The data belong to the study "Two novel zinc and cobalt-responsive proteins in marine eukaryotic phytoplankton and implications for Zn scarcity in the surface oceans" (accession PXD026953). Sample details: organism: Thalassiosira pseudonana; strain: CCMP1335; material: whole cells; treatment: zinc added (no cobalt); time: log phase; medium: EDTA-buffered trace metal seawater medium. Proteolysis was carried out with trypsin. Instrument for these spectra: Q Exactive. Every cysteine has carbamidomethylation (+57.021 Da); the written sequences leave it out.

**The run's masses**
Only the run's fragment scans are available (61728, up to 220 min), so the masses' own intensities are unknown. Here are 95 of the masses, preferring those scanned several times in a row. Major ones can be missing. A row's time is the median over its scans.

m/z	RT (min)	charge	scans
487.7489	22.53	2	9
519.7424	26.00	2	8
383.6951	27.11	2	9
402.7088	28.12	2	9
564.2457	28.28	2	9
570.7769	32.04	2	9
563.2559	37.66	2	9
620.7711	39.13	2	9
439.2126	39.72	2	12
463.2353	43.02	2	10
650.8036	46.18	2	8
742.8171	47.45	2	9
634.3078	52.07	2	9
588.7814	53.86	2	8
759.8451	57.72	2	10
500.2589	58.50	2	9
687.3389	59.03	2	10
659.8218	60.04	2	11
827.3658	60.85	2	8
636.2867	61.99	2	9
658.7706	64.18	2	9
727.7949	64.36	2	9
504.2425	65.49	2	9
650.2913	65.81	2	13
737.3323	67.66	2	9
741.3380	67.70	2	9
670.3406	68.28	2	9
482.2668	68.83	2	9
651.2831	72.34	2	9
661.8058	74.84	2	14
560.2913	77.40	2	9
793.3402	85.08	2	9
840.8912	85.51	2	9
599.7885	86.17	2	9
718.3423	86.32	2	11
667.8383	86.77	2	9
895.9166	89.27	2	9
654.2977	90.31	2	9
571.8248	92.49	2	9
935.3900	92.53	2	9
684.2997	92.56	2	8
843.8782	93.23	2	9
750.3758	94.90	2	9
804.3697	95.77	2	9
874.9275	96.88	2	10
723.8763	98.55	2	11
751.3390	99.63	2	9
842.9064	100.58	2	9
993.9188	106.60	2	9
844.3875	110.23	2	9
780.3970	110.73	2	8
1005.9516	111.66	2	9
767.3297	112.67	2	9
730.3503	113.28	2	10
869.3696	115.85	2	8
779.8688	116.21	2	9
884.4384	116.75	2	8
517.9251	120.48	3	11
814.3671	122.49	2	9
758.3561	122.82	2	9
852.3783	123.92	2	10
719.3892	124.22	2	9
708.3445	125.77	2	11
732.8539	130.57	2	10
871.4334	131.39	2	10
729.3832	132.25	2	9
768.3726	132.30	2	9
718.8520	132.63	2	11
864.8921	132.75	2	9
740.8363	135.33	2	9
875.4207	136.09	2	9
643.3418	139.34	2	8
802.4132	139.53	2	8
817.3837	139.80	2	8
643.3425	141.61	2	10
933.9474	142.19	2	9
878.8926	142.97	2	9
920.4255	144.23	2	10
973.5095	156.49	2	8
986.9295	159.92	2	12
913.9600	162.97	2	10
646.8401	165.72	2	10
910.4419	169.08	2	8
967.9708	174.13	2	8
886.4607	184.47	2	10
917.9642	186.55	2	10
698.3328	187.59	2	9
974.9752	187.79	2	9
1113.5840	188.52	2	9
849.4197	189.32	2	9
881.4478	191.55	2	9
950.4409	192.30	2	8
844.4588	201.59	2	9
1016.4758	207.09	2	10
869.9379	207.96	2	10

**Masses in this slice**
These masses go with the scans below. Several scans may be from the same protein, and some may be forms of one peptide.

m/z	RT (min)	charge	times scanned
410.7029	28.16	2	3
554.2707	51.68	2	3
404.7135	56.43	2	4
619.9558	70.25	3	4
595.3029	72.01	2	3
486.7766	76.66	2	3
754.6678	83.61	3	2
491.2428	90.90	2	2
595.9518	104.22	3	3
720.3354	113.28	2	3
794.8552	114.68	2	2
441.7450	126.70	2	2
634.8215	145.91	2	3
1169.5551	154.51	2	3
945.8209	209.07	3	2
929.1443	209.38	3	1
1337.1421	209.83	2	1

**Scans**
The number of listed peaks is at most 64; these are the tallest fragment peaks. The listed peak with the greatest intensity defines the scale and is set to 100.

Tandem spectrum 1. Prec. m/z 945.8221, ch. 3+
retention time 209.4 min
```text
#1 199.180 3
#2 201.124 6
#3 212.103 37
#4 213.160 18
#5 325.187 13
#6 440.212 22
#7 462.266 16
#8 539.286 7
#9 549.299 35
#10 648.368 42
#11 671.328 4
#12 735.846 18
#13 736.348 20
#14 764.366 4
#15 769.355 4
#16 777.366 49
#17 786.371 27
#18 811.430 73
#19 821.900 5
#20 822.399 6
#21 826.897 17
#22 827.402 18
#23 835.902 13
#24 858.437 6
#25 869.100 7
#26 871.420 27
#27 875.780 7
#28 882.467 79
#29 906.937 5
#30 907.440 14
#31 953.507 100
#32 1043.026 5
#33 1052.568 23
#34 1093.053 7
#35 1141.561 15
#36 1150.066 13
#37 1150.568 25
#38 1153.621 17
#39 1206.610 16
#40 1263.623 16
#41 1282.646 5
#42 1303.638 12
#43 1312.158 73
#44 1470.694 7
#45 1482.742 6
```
Identified fragments: y4 462.266; y5 +S 549.299; y6 +V 648.368; y7 +Y 811.430; y8 +A 882.467; y9 +A 953.507; y10 +V 1052.568; y11 +T 1153.621; y14 +AEE 1482.742; y19^2 1043.026; y21^2 +DV 1150.066; y22^2 +L 1206.610; y23^2 +N 1263.623; y24^2 +P 1312.158; b2 +VI 213.160; y21-NH3^2 1141.561; y24-NH3^2 1303.638; internal TV 201.124; internal PN 212.103; internal IPN 325.187; internal PNLD 440.212; internal PNLDV 539.286; y21^2 M+1 1150.568
Likeliest peptide: VIPNLDVYRPADAEETVAAYVSSVTR (near certain)

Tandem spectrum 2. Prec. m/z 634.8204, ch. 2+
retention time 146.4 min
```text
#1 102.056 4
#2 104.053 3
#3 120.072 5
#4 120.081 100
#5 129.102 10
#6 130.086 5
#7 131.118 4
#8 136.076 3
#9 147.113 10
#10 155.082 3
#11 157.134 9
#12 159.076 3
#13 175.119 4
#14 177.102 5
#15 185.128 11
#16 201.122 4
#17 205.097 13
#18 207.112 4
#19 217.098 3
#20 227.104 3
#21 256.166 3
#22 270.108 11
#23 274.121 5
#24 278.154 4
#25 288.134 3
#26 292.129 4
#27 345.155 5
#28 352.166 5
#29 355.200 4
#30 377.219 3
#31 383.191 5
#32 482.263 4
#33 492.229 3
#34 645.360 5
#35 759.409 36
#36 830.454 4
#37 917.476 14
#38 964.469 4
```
Identified fragments: y1 +K 147.113; y2 +M 278.154; y3 +V 377.219; y7 759.409; y9 +SA 917.476; b2 +FG 205.097; b3 +F 352.166; y1-H2O 129.102; y1-NH3 130.086; b5-H2O 492.229; a2 177.102; internal PG 155.082; internal SA 159.076; internal PGD 270.108; internal GFS-H2O 274.121; internal GFS 292.129; internal PGDI 383.191; internal PGDIV 482.263; immonium M 104.053; immonium F 120.081
Likeliest peptide: FGFSAPGDIVMK (near certain)

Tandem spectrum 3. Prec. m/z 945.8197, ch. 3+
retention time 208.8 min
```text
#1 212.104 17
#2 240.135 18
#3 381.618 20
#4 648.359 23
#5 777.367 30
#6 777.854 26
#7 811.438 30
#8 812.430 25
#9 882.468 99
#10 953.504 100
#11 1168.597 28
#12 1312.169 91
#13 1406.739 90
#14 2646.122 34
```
Same precursor as scan 1. Shared peaks include scan 1's y6, y7, y8, y9 and y24^2.
Identified fragments: y6 648.359; y7 +Y 811.438; y8 +A 882.468; y9 +A 953.504; y24^2 1312.169; b13-H2O 1406.739; internal PN 212.104
Likeliest peptide: VIPNLDVYRPADAEETVAAYVSSVTR (toss-up)

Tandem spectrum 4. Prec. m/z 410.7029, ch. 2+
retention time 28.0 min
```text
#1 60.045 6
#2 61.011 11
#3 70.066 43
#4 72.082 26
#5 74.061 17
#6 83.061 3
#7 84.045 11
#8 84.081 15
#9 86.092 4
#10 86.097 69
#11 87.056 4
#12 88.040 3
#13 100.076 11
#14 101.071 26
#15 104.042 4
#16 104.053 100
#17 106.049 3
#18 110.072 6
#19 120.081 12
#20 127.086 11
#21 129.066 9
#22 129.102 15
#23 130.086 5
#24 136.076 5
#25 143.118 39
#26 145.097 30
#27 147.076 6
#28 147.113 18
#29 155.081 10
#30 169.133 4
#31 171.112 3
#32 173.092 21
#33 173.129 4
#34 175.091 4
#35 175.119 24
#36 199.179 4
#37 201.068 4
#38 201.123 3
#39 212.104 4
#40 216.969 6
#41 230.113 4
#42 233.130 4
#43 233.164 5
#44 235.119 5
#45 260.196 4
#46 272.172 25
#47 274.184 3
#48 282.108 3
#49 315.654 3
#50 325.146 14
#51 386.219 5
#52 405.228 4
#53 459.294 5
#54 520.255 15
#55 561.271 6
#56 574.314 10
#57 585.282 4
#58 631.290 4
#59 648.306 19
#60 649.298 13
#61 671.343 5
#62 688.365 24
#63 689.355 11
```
Identified fragments: y1 +R 175.119; y2 +V 274.184; y3 +M 405.228; y4 +D 520.255; y5 +Q 648.306; b2 +AT 173.092; y5-NH3 631.290; y5-H2O^2 315.654; b2-H2O 155.081; a2 145.097; immonium V 72.082; immonium T 74.061; immonium Q-NH3 84.045; immonium D 88.040; immonium Q 101.071; immonium M 104.053
Likeliest peptide: ATQDMVR (near certain)

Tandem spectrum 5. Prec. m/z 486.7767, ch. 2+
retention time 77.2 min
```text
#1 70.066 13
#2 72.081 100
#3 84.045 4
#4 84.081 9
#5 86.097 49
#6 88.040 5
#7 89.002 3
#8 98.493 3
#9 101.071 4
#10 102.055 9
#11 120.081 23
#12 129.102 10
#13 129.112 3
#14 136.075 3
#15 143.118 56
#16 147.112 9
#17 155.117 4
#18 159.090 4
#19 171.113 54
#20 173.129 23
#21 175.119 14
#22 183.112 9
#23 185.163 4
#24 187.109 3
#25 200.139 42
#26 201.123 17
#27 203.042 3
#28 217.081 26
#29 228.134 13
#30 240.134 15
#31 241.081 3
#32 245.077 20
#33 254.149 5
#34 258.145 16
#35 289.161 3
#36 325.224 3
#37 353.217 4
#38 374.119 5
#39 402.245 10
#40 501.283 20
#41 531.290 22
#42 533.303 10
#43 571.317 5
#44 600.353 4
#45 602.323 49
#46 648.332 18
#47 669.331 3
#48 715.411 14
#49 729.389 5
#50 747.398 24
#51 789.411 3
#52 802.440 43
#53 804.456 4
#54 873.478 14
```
Identified fragments: y1 +R 175.119; y2 +N 289.161; y3 +L 402.245; y4 +E 531.290; y5 +A 602.323; y6 +L 715.411; y7 +S 802.440; y8 +A 873.478; b2 +VA 171.113; b3 +S 258.145; b3-H2O 240.134; b4-H2O 353.217; a2 143.118; internal SL-CO 173.129; internal SL-H2O 183.112; internal LN-CO 200.139; internal SL 201.123; internal LN 228.134; immonium V 72.081; immonium E-H2O 84.045; immonium L/I 86.097; immonium E 102.055; immonium R 129.112
Likeliest peptide: VASLAELNR (near certain)

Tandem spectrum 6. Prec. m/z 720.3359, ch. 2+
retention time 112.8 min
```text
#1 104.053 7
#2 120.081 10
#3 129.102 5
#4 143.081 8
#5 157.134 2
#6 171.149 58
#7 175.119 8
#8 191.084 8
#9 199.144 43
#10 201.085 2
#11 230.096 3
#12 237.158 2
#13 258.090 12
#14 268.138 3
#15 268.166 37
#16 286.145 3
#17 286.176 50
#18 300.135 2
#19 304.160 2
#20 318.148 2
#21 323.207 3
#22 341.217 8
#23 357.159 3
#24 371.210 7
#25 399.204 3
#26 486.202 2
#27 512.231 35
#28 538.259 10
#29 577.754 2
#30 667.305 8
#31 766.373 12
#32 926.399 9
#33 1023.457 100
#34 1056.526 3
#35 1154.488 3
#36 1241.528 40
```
Identified fragments: y1 +R 175.119; y2 +E 304.160; y4 +AY 538.259; y5 +E 667.305; y6 +V 766.373; y7 +C 926.399; y8 +P 1023.457; y8^2 512.231; y9 +M 1154.488; y9^2 577.754; y10 +S 1241.528; b2 +VV 199.144; b3 +S 286.176; b3-H2O 268.166; b4-H2O 399.204; a2 171.149; internal EA 201.085; internal PC-CO 230.096; internal PC 258.090; internal VSM-H2O 300.135; internal VSM 318.148; internal PCV 357.159; internal PCVE 486.202; immonium M 104.053
Likeliest peptide: VVSMPCVEAYER (near certain)

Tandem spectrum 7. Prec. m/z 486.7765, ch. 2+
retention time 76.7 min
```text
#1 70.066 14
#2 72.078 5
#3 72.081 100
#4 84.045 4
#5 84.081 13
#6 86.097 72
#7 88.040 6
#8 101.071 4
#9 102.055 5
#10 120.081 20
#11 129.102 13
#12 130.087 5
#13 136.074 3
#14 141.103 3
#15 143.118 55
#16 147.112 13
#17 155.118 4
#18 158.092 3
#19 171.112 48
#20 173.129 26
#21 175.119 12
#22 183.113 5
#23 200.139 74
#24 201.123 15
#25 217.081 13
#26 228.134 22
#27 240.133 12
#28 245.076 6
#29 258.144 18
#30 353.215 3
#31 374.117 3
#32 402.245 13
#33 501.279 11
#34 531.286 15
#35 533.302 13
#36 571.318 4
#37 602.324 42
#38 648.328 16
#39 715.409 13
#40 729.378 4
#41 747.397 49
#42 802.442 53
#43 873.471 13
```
The same precursor as scan 5. Recurring here: that scan's b3, y1, y3, y4, y5, y6, y7 and y8.
Identified fragments: y1 +R 175.119; y3 +LN 402.245; y4 +E 531.286; y5 +A 602.324; y6 +L 715.409; y7 +S 802.442; y8 +A 873.471; b2 +VA 171.112; b3 +S 258.144; y1-NH3 158.092; b3-H2O 240.133; b4-H2O 353.215; a2 143.118; internal SL-CO 173.129; internal SL-H2O 183.113; internal LN-CO 200.139; internal SL 201.123; internal LN 228.134; immonium V 72.081; immonium E-H2O 84.045; immonium L/I 86.097; immonium E 102.055
Likeliest peptide: VASLAELNR (near certain)

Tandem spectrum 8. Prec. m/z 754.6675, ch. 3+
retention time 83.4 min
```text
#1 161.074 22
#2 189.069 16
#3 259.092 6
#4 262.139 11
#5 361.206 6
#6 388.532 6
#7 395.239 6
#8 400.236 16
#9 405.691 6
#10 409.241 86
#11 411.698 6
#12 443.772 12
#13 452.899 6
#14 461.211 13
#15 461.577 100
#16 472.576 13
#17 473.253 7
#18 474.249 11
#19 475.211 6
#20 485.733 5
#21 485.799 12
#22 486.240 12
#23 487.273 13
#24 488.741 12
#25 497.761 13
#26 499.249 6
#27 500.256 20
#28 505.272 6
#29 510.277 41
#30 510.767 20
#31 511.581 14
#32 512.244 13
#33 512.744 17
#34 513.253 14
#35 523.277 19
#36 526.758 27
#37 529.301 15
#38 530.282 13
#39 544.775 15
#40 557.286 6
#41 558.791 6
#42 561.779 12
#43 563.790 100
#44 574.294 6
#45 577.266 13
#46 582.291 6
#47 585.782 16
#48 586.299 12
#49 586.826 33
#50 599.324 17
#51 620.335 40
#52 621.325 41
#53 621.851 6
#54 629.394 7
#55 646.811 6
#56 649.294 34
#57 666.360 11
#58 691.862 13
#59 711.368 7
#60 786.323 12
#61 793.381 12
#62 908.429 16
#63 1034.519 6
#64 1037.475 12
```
Identified fragments: y2 +DK 262.139; y3 +V 361.206; y5 +PY 621.325; y10 1034.519; y11^2 +H 586.299; y16^2 793.381; y18^2 +TE 908.429; y20^2 +EE 1037.475; b2 +GM 189.069; a2 161.074
Likeliest peptide: GMEETEGTNAAHGEAGVPYVDK (very likely)

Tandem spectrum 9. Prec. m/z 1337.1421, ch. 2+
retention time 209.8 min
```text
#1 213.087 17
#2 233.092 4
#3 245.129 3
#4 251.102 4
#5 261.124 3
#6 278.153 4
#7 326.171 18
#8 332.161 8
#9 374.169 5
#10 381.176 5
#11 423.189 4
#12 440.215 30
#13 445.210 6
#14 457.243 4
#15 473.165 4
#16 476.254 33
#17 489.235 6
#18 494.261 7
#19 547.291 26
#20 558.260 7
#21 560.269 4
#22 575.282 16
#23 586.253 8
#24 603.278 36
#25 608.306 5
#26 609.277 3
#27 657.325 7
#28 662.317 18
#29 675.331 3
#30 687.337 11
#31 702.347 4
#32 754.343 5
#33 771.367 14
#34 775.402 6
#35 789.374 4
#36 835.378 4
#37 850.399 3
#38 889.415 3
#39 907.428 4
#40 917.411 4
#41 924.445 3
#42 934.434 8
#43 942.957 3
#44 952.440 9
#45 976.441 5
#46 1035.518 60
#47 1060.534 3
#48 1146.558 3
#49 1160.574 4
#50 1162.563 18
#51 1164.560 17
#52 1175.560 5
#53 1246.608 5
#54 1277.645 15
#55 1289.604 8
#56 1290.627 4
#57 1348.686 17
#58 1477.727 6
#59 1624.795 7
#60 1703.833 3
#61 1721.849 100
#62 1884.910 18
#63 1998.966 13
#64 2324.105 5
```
Identified fragments: none made
Likeliest peptide: no reliable match

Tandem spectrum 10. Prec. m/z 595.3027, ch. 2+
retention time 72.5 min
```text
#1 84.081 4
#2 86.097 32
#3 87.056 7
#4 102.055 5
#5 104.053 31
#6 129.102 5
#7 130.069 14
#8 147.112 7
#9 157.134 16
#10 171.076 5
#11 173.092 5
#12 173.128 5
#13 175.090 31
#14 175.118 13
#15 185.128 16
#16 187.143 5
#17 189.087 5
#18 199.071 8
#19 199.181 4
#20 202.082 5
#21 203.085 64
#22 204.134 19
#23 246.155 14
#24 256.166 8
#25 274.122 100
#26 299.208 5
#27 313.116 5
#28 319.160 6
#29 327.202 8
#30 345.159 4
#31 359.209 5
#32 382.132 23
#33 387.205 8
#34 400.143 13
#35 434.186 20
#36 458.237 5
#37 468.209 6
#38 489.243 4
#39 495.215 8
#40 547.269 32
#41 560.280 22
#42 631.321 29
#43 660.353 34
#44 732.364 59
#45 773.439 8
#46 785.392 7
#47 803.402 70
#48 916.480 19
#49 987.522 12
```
Identified fragments: y1 +R 175.118; y2 +A 246.155; y4 +NE 489.243; y5 +A 560.280; y6 +A 631.321; y7 +T 732.364; y8 +A 803.402; y9 +L 916.480; y10 +A 987.522; b2 +MA 203.085; b3 +A 274.122; b4 +L 387.205; b5 +A 458.237; y8-H2O 785.392; a2 175.090; a4 359.209; internal AL-CO 157.134; internal AT 173.092; internal AL 185.128; internal AAL 256.166; internal AALA 327.202; immonium L/I 86.097; immonium N 87.056; immonium E 102.055; immonium M 104.053
Likeliest peptide: MAALATAANEAR (near certain)

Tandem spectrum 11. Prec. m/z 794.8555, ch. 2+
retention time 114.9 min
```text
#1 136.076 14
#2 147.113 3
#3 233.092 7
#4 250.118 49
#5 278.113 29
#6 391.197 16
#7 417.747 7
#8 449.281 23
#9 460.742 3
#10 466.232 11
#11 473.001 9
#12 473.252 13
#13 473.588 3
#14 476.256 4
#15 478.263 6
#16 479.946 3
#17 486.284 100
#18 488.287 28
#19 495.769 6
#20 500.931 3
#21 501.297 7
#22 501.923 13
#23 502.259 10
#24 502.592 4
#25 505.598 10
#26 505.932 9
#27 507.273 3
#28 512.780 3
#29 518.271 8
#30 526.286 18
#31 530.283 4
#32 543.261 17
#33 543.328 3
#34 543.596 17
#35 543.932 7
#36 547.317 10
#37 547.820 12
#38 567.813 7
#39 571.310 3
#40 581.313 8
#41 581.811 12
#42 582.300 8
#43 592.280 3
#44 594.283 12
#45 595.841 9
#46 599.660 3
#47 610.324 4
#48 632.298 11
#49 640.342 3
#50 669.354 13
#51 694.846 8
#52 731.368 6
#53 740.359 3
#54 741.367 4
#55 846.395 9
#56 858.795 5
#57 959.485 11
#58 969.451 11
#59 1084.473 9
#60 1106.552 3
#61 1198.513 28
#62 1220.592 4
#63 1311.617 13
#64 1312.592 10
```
Identified fragments: y1 +K 147.113; y4 +GFD 466.232; y6 +GA 594.283; y7 +F 741.367; y10 +GGN 969.451; y11 +D 1084.473; y12 +N 1198.513; y13 +I 1311.617; b2 +NY 278.113; b3 +I 391.197; a2 250.118; immonium Y 136.076
Likeliest peptide: NYINDGGNFGAGFDK (near certain)

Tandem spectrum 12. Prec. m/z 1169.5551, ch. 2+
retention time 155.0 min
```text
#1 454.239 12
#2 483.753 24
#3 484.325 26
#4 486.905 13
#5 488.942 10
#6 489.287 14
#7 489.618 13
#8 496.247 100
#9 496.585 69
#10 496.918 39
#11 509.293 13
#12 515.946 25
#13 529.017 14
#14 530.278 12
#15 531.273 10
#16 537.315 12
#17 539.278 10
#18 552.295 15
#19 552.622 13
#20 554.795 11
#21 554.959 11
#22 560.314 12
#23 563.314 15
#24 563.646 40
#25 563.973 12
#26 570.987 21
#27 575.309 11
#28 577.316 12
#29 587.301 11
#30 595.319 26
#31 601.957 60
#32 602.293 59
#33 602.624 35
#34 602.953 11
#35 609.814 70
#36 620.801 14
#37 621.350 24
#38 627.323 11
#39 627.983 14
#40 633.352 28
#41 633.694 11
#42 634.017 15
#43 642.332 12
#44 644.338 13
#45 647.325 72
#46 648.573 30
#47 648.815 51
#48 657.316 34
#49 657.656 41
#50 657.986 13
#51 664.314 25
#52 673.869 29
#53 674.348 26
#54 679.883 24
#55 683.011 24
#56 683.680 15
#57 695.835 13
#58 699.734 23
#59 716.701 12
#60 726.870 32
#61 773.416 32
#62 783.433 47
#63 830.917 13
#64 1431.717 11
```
Identified fragments: y4 484.325; y7 +PSD 783.433; y13 1431.717; b5 664.314
Likeliest peptide: YLCLNNEGGEELYPSDPVLR (toss-up)

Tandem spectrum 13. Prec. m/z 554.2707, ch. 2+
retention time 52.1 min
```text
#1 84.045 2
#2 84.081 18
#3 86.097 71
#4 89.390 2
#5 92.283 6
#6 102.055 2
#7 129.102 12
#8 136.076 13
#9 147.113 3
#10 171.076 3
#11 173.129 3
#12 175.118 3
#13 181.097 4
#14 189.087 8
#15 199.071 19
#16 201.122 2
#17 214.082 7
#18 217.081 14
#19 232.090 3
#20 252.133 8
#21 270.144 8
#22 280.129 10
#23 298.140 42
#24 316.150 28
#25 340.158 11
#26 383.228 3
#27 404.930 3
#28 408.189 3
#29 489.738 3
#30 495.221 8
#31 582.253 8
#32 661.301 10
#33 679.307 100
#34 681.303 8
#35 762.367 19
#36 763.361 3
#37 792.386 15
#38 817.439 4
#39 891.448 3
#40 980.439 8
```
Identified fragments: y1 +K 147.113; y3 +CT 408.189; y4 +S 495.221; y5 +S 582.253; y6 +P 679.307; y6^2 340.158; y7 +L 792.386; y8 +V 891.448; b2 +ES 217.081; b3 +V 316.150; y1-H2O 129.102; y6-H2O 661.301; b2-H2O 199.071; b3-H2O 298.140; a1 102.055; a2 189.087; immonium E-H2O 84.045; immonium K-NH3 84.081; immonium L/I 86.097
Likeliest peptide: ESVLPSSCTK (near certain)

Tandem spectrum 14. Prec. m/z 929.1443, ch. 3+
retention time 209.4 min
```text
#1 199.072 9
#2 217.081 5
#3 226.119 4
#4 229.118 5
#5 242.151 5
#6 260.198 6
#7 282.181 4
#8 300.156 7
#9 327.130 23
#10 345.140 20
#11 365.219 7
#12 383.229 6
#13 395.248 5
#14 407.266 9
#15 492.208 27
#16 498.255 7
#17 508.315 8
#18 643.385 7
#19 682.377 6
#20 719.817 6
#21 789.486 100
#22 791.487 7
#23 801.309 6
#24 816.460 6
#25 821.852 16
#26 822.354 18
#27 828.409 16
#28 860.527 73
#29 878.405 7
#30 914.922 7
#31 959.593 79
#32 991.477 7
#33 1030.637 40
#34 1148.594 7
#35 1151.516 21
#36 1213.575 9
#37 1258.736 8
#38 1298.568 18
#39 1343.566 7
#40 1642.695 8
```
Identified fragments: y2 +IK 260.198; y3 +F 407.266; y4 +T 508.315; y7 +PAL 789.486; y7^2 395.248; y8 +A 860.527; y9 +V 959.593; y10 +A 1030.637; y12 +DL 1258.736; b2 +DT 217.081; b3 +Q 345.140; b4 +F 492.208; b11 1343.566; b14 +IAD 1642.695; b14^2 821.852; b15^2 +L 878.405; b2-H2O 199.072; b3-H2O 327.130; b12-H2O^2 719.817; internal DL 229.118; internal AVA 242.151; internal PAL 282.181; internal IAD 300.156; internal PTIA 383.229; internal PTIAD 498.255; internal PALTFI 643.385; b14^2 M+1 822.354
Likeliest peptide: DTQFCYSDKPTIADLAVAPALTFIK (near certain)

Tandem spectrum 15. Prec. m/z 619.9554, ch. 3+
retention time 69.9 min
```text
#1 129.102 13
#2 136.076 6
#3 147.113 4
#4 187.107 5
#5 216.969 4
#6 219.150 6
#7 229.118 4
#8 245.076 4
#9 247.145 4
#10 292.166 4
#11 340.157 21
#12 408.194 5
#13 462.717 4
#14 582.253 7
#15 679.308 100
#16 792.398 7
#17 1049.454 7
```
Relative to scan 13, this peptide measures about 750.32 Da heavier. Shared peaks include that scan's y1, y3, y5, y6, y6^2 and y7.
Identified fragments: y1 +K 147.113; y3 +CT 408.194; y5 +SS 582.253; y6 +P 679.308; y6^2 340.157; y7 +L 792.398; y1-H2O 129.102; b9-NH3 1049.454; internal SV 187.107; internal DE 245.076; internal YK 292.166; immonium Y 136.076
Likeliest peptide: QSDEYKESVLPSSCTK (very likely)

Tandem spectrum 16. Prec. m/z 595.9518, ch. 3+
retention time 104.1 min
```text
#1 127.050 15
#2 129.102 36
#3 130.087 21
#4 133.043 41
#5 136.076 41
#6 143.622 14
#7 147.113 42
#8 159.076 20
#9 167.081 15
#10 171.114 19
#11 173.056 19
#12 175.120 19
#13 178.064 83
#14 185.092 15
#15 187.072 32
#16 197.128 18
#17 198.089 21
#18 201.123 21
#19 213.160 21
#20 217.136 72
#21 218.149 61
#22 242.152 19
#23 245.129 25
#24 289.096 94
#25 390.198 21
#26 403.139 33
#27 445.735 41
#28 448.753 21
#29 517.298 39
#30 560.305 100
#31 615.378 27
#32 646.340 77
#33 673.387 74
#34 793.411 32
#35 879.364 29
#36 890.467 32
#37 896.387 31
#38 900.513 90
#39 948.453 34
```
Identified fragments: y1 +K 147.113; y5 517.298; y6 +E 646.340; y7 +F 793.411; y8 +P 890.467; y8^2 445.735; b2 +GD 173.056; b10 896.387; y1-H2O 129.102; y1-NH3 130.087; b10-NH3 879.364; internal GLA 242.152
Likeliest peptide: GDNGVHASASPFEGLAEK (very likely)
Probable second peptide in the scan: CQNILGLGDAK (2+, m/z 594.81): y2 218.149; b2 289.096; y4 390.198; b3 403.139; y6 560.305; y7 673.387; y9 900.513

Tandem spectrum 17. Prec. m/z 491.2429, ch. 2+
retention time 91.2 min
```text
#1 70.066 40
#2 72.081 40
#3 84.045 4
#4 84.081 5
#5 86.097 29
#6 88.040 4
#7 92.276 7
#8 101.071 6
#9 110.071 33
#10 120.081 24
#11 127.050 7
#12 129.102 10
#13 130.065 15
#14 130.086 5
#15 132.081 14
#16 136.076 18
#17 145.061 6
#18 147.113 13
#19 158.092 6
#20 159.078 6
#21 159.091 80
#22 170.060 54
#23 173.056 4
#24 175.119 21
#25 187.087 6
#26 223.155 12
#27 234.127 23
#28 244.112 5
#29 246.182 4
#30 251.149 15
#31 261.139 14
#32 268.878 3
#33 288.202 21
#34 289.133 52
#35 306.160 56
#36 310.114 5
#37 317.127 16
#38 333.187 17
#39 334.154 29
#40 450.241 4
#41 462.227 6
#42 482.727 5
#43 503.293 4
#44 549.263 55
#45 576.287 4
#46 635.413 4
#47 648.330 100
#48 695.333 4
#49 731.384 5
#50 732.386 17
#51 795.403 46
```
Identified fragments: y1 +R 175.119; y3 +GT 333.187; y4 +E 462.227; y5 +S 549.263; y6 +V 648.330; y7 +F 795.403; b2 +WF 334.154; y1-NH3 158.092; a2 306.160; prec-NH3^2 482.727; immonium V 72.081; immonium E-H2O 84.045; immonium F 120.081; immonium W 159.091
Likeliest peptide: WFVSEGTR (near certain)

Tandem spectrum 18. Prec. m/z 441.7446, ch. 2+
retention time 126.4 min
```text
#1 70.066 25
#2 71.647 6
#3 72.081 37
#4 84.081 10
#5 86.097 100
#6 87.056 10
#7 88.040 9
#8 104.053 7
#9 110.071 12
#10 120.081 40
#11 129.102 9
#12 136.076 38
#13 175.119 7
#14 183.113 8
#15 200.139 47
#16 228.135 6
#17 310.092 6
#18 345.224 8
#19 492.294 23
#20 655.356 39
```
Identified fragments: y1 +R 175.119; y3 +GI 345.224; y4 +F 492.294; y5 +Y 655.356; b2 +NL 228.135; a1 87.056; a2 200.139; immonium L/I 86.097; immonium F 120.081; immonium Y 136.076
Likeliest peptide: NLYFGIR (likely)

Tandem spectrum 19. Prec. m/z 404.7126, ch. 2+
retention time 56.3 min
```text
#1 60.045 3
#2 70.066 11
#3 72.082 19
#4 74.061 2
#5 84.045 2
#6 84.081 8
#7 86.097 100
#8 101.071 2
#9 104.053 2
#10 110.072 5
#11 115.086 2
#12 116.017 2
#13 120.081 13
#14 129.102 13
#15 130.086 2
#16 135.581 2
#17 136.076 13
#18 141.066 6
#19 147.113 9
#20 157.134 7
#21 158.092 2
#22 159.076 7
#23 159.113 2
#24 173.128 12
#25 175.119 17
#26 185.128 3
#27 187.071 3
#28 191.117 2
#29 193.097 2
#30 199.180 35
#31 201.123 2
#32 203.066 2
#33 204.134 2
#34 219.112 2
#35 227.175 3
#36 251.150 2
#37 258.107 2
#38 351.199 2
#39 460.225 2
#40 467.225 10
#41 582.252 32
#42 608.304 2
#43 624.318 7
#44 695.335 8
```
Identified fragments: none made
Likeliest peptide: not identified

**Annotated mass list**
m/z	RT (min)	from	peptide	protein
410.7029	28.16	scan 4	ATQDMVR	Nucleoside-diphosphate kinase (B8BU77)
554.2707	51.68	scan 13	ESVLPSSCTK	TKT2
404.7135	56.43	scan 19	unlabelled	-
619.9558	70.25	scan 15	QSDEYKESVLPSSCTK	TKT2
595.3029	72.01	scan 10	MAALATAANEAR	TKT2
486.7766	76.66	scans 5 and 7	VASLAELNR	TKT2
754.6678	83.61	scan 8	GMEETEGTNAAHGEAGVPYVDK	TKT2
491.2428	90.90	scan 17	WFVSEGTR	TKT2
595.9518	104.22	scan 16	GDNGVHASASPFEGLAEK	Nucleoside-diphosphate kinase (B8BU77)
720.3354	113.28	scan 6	VVSMPCVEAYER	TKT2
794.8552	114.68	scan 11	NYINDGGNFGAGFDK	TKT2
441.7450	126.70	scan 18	NLYFGIR (uncertain)	TKT2, if the peptide is right
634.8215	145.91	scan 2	FGFSAPGDIVMK	TKT2
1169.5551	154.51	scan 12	YLCLNNEGGEELYPSDPVLR (uncertain)	Peptidase M11 gametolysin domain-containing protein (B8CEA9), if the peptide is right
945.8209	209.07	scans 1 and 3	VIPNLDVYRPADAEETVAAYVSSVTR	TKT2
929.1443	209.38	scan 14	DTQFCYSDKPTIADLAVAPALTFIK	Peptidase M11 gametolysin domain-containing protein (B8CEA9)
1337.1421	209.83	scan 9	unlabelled	-

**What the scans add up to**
- Scans 1, 2, 5, 6, 7, 8, 10, 11, 13, 15 and 17: 10 peptides of Transketolase (TKT2, B8BTR4, Thalassiosira pseudonana). These scans cover residues 1-12, 254-275, 287-294, 388-402, 451-459, 489-514, 583-610 and 635-646 of its 663 residues. Scans 3 and 18 may belong here too.
- Scans 4 and 16: 2 peptides of Nucleoside-diphosphate kinase (THAPSDRAFT_2386, B8BU77, Thalassiosira pseudonana). These scans cover residues 49-55 and 246-263 of its 336 residues.